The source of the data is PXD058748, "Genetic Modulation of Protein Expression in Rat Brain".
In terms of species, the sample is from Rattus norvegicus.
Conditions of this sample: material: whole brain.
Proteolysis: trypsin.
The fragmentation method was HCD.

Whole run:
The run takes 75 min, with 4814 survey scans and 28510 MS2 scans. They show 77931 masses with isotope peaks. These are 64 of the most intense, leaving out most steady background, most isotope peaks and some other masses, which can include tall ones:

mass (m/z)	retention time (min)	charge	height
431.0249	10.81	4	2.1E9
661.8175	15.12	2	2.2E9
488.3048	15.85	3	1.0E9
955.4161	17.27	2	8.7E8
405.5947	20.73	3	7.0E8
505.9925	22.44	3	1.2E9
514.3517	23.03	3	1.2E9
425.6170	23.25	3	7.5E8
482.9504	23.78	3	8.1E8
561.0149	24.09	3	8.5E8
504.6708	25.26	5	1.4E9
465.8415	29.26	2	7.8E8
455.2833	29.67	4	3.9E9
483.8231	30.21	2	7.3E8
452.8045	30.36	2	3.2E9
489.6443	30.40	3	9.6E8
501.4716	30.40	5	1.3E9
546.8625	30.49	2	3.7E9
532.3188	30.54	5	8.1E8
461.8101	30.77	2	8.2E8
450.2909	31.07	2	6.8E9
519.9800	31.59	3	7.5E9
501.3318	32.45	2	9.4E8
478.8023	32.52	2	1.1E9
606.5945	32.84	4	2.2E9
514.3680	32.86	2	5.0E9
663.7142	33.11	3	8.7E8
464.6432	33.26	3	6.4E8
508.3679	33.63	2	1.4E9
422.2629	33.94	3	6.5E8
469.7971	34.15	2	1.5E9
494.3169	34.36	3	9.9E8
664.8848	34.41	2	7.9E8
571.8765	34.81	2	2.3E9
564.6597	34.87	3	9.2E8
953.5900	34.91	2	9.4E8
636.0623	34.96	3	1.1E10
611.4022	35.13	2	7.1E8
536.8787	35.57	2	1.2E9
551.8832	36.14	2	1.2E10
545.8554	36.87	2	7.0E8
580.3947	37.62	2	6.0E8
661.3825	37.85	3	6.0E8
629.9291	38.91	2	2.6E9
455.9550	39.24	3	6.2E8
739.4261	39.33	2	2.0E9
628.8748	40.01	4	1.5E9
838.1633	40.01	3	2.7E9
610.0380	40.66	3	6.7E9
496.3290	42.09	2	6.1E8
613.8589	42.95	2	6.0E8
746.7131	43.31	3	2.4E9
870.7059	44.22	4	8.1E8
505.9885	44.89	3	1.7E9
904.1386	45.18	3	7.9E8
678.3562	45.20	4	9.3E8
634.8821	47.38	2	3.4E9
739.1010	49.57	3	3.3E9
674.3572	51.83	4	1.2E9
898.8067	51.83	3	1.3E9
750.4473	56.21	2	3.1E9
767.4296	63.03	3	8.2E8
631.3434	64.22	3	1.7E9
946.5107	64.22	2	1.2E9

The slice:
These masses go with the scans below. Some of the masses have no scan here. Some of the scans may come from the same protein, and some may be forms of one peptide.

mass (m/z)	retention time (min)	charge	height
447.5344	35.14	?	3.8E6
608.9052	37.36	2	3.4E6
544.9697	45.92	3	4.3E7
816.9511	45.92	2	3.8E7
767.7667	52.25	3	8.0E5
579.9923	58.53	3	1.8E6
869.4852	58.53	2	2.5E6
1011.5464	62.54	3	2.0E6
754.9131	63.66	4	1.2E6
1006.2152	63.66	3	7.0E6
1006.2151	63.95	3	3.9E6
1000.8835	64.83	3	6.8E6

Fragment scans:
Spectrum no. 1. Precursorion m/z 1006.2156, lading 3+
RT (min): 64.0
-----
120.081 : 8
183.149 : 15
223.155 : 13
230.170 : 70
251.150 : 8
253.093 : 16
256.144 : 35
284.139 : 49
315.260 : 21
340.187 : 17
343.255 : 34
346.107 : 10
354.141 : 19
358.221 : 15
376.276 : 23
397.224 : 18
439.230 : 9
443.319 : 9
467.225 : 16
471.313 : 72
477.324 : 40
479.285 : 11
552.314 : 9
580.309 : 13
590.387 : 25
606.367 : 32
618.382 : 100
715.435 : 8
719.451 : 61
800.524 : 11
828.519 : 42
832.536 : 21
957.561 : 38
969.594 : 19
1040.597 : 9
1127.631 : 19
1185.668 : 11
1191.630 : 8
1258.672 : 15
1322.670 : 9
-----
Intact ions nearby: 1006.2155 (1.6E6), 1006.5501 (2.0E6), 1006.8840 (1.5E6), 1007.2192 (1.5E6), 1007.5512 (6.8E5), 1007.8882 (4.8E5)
Candidate: [+229.1629]-IQFPIEM[+15.9949]SMPWILTDHILETK[+229.1629] (90%) / [+229.1629]-IQFPIEMSM[+15.9949]PWILTDHILETK[+229.1629] (5%)
Fragment assignments for the leading candidate: imm. F (120.081) | int HI-28 (223.155) | intact tag (230.170) | int HI (251.150) | int DH (253.093) | int PW-28 (256.144) | int PW (284.139) | a1 (315.260) | int PIE (340.187) | b1 (343.255) | int TDH (354.141) | y1 (376.276) | int PWI (397.224) | a2 (443.319) | int LTDH (467.225) | b2 (471.313) | y2 (477.324) | a3 (590.387) | y3 (606.367) | b3 (618.382) | b4 (715.435) | y4 (719.451) | a5 (800.524) | b5 (828.519) | y5 (832.536) | b6 (957.561) | y6 (969.594) | b7-64 (1040.597) | b8-64 (1127.631) | y8 (1185.668) | b8 (1191.630) | b9-64 (1258.672) | b9 (1322.670)

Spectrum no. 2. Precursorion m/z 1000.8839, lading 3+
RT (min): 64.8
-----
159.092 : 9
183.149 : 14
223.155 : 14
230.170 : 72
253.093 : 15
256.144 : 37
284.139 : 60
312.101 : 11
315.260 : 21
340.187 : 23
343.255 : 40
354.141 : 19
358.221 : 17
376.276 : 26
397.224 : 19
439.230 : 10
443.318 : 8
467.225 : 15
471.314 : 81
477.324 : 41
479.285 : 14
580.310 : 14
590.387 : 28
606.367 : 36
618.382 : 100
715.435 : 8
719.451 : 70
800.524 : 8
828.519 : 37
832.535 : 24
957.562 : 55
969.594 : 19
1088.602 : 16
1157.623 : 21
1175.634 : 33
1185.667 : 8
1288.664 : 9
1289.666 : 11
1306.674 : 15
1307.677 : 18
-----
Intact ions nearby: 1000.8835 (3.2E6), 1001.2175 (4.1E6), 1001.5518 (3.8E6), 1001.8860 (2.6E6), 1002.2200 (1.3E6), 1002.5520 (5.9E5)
Relative to scan 1, this peptide measures about 16.00 Da lighter. Recurring here: that scan's b6, y1, y2, y3, y4, y5, y6 and y8. Shifted by that mass: scan 1's b8 to 1175.634, b9 to 1306.674.
Candidate: [+229.1629]-IQFPIEMSMPWILTDHILETK[+229.1629] (99%)
Fragment assignments: imm. W (159.092) | intact tag (230.170) | int DH (253.093) | int PW-28 (256.144) | int PW (284.139) | a1 (315.260) | int PIE (340.187) | b1 (343.255) | int TDH (354.141) | y1 (376.276) | int PWI (397.224) | a2 (443.318) | int LTDH (467.225) | b2 (471.314) | y2 (477.324) | a3 (590.387) | y3 (606.367) | b3 (618.382) | b4 (715.435) | y4 (719.451) | a5 (800.524) | b5 (828.519) | y5 (832.535) | b6 (957.562) | y6 (969.594) | b7 (1088.602) | b8-18 (1157.623) | b8 (1175.634) | y8 (1185.667) | b9-18 (1288.664) | b9-18 iso1 (1289.666) | b9 (1306.674) | b9 iso1 (1307.677)

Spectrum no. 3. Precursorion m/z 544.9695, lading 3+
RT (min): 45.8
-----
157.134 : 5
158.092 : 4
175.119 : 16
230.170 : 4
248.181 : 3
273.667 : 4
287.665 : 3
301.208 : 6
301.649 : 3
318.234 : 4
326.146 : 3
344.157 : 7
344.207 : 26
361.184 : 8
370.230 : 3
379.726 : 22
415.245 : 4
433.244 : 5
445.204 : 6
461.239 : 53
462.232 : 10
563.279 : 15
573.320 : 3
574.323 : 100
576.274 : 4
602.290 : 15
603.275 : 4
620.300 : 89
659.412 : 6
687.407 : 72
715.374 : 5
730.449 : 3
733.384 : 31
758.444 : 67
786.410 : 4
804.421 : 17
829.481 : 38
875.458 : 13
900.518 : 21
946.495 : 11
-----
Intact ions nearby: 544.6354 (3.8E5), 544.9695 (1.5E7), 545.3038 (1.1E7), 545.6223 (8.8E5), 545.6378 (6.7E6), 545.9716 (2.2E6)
Candidate: [+229.1629]-AC[+57.0215]LLAAALGTTGER (99%)
Fragment assignments: y1-17 (158.092) | y1 (175.119) | intact tag (230.170) | b1 (301.208) | y6-18^2 (301.649) | y3-17 (344.157) | y3 (361.184) | a2 (433.244) | y4-17 (445.204) | b2 (461.239) | y4 (462.232) | y5 (563.279) | b3 (574.323) | y6-18 (602.290) | y6-17 (603.275) | y6 (620.300) | a4 (659.412) | b4 (687.407) | y7-18 (715.374) | a5 (730.449) | y7 (733.384) | b5 (758.444) | y8-18 (786.410) | y8 (804.421) | b6 (829.481) | y9 (875.458) | b7 (900.518) | y10 (946.495)

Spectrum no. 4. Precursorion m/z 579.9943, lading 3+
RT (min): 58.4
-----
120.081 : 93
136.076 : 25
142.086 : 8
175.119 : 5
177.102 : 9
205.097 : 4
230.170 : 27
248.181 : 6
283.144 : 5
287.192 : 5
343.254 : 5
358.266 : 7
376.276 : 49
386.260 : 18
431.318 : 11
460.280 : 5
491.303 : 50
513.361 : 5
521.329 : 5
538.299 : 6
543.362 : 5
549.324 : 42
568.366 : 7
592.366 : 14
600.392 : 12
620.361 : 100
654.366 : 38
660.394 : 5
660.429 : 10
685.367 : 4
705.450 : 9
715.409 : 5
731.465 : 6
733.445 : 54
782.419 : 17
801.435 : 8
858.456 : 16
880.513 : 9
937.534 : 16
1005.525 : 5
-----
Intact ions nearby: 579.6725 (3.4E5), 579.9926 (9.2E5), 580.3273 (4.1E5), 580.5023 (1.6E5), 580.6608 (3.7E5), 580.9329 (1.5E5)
Candidate: [+229.1629]-GVYAIFGFYDK[+229.1629] (99%)
Fragment assignments: imm. F (120.081) | imm. Y (136.076) | int FG-28 (177.102) | int FG (205.097) | intact tag (230.170) | b1 (287.192) | a2 (358.266) | y1 (376.276) | b2 (386.260) | y2 (491.303) | a3 (521.329) | b3 (549.324) | a4 (592.366) | b4 (620.361) | y3 (654.366) | a5 (705.450) | b5 (733.445) | y4 (801.435) | y5 (858.456) | b6 (880.513) | b7 (937.534) | y6 (1005.525)

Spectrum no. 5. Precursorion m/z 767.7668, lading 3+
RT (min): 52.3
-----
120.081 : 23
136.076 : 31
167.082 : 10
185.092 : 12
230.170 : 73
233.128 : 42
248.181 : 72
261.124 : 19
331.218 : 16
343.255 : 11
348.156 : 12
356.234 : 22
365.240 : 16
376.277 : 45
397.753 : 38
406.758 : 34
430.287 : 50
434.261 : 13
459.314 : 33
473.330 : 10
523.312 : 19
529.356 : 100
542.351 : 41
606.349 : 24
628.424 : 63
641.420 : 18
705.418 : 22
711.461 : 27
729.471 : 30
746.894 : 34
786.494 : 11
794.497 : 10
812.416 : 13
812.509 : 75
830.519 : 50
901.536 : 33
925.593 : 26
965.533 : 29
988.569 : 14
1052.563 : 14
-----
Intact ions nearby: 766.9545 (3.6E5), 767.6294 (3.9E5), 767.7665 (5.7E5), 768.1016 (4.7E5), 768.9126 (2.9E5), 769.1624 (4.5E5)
Candidate: [+229.1629]-TVVVTTILESPYVM[+15.9949]M[+15.9949]K[+229.1629] (99%)
Fragment assignments: imm. Y (136.076) | int SP-18 (167.082) | int SP (185.092) | intact tag (230.170) | int PY-28 (233.128) | int PY (261.124) | b1 (331.218) | int SPY (348.156) | y1 (376.277) | b2 (430.287) | y2-64 (459.314) | y2 (523.312) | b3 (529.356) | y3-64 (606.349) | b4 (628.424) | y4-64 (705.418) | b5-18 (711.461) | b5 (729.471) | b6-18 (812.509) | b6 (830.519) | b7-18 (925.593) | y6-64 (965.533) | y7-64 (1052.563)

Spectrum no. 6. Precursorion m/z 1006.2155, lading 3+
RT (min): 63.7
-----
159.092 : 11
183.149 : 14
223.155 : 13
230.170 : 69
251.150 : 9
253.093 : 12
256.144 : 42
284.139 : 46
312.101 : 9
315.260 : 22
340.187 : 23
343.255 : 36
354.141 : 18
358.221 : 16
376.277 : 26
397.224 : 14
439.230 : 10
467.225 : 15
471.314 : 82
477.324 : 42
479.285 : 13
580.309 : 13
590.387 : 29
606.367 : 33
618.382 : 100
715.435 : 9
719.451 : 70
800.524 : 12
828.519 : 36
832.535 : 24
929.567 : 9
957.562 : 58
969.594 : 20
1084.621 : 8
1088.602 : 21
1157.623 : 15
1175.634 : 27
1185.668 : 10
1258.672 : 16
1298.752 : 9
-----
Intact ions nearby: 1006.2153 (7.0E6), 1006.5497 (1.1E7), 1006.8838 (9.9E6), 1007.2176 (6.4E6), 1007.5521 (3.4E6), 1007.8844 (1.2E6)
The same precursor as scan 1 and at about the same time. A modification may sit on another residue here, which would move the fragments between the two sites. Recurring here: scan 1's b6, y1, y2, y3, y4, y5, y6 and y8.
Candidate: [+229.1629]-IQFPIEMSM[+15.9949]PWILTDHILETK[+229.1629] (99%)
Fragment assignments: imm. W (159.092) | int HI-28 (223.155) | intact tag (230.170) | int HI (251.150) | int DH (253.093) | int PW-28 (256.144) | int PW (284.139) | a1 (315.260) | int PIE (340.187) | b1 (343.255) | int TDH (354.141) | y1 (376.277) | int PWI (397.224) | int LTDH (467.225) | b2 (471.314) | y2 (477.324) | a3 (590.387) | y3 (606.367) | b3 (618.382) | b4 (715.435) | y4 (719.451) | a5 (800.524) | b5 (828.519) | y5 (832.535) | a6 (929.567) | b6 (957.562) | y6 (969.594) | y7 (1084.621) | b7 (1088.602) | b8-18 (1157.623) | b8 (1175.634) | y8 (1185.668) | b9-64 (1258.672) | y9 (1298.752)

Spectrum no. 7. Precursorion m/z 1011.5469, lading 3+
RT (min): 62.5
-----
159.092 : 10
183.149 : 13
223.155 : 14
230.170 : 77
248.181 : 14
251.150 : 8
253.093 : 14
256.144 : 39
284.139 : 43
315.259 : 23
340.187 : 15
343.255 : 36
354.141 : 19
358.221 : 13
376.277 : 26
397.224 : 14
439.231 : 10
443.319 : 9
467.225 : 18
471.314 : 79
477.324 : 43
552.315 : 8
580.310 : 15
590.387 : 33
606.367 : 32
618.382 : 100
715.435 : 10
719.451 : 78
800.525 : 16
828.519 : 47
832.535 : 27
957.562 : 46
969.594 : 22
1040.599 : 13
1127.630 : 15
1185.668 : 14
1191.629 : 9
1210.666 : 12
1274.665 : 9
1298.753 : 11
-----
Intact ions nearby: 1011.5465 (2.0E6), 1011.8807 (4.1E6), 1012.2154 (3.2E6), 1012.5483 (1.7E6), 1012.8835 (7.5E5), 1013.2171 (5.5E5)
Against scan 1, the neutral mass is about 15.99 Da heavier. The peaks in common include that scan's b8, y1, y2, y3, y4, y5, y6 and y8.
Candidate: [+229.1629]-IQFPIEM[+15.9949]SM[+15.9949]PWILTDHILETK[+229.1629] (99%)
Fragment assignments: imm. W (159.092) | int HI-28 (223.155) | intact tag (230.170) | int HI (251.150) | int DH (253.093) | int PW-28 (256.144) | int PW (284.139) | a1 (315.259) | int PIE (340.187) | b1 (343.255) | int TDH (354.141) | y1 (376.277) | int PWI (397.224) | a2 (443.319) | int LTDH (467.225) | b2 (471.314) | y2 (477.324) | a3 (590.387) | y3 (606.367) | b3 (618.382) | b4 (715.435) | y4 (719.451) | a5 (800.525) | b5 (828.519) | y5 (832.535) | b6 (957.562) | y6 (969.594) | b7-64 (1040.599) | b8-64 (1127.630) | y8 (1185.668) | b8 (1191.629) | b9-64 (1274.665) | y9 (1298.753)

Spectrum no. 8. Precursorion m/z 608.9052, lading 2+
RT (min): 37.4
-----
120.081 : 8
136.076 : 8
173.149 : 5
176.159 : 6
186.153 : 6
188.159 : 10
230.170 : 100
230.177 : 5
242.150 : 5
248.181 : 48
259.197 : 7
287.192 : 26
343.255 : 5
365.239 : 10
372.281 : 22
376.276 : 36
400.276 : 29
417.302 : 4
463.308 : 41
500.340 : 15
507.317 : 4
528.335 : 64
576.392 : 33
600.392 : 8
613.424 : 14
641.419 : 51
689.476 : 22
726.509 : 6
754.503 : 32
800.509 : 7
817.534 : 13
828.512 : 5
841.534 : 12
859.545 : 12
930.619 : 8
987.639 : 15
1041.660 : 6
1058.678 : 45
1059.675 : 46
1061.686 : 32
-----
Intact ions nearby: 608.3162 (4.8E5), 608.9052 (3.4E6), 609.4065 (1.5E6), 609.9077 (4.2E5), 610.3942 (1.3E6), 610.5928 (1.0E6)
Candidate: [+229.1629]-GLQLLSK[+229.1629] (99%)
Fragment assignments: intact tag (230.170) | int LQ (242.150) | a1 (259.197) | b1 (287.192) | a2 (372.281) | y1 (376.276) | b2 (400.276) | y2 (463.308) | a3 (500.340) | b3 (528.335) | y3 (576.392) | precursor-17^2 (600.392) | a4 (613.424) | b4 (641.419) | y4 (689.476) | a5 (726.509) | b5 (754.503) | y5-17 (800.509) | y5 (817.534) | b6 (841.534) | y6 (930.619)

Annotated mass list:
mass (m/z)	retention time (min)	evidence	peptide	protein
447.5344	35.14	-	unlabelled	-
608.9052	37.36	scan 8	[+229.1629]-GLQLLSK[+229.1629]	Cyfip2
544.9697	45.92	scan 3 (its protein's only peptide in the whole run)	[+229.1629]-AC[+57.0215]LLAAALGTTGER	Kbtbd11 (rests on one peptide)
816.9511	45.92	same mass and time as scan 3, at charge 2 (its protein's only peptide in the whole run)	[+229.1629]-AC[+57.0215]LLAAALGTTGER	Kbtbd11 (rests on one peptide)
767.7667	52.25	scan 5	[+229.1629]-TVVVTTILESPYVM[+15.9949]M[+15.9949]K[+229.1629]	Gria2
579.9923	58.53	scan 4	[+229.1629]-GVYAIFGFYDK[+229.1629]	Gria2
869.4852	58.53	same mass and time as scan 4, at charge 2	[+229.1629]-GVYAIFGFYDK[+229.1629]	Gria2
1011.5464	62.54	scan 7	[+229.1629]-IQFPIEM[+15.9949]SM[+15.9949]PWILTDHILETK[+229.1629]	Cyfip2
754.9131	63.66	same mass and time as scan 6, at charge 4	[+229.1629]-IQFPIEMSM[+15.9949]PWILTDHILETK[+229.1629]	Cyfip2
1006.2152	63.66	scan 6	[+229.1629]-IQFPIEMSM[+15.9949]PWILTDHILETK[+229.1629]	Cyfip2
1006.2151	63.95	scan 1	[+229.1629]-IQFPIEM[+15.9949]SMPWILTDHILETK[+229.1629] (site uncertain)	Cyfip2
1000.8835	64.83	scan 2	[+229.1629]-IQFPIEMSMPWILTDHILETK[+229.1629]	Cyfip2

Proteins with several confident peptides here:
- Scans 1, 2, 6, 7 and 8: 2 peptides of Cytoplasmic FMR1-interacting protein (Cyfip2, A0A0G2JT63). These scans cover residues 396-402 and 660-680 of its 1278 residues.
- Scans 4 and 5: 2 peptides of Glutamate receptor 2 (Gria2, P19491). These scans cover residues 84-94 and 415-430 of its 883 residues.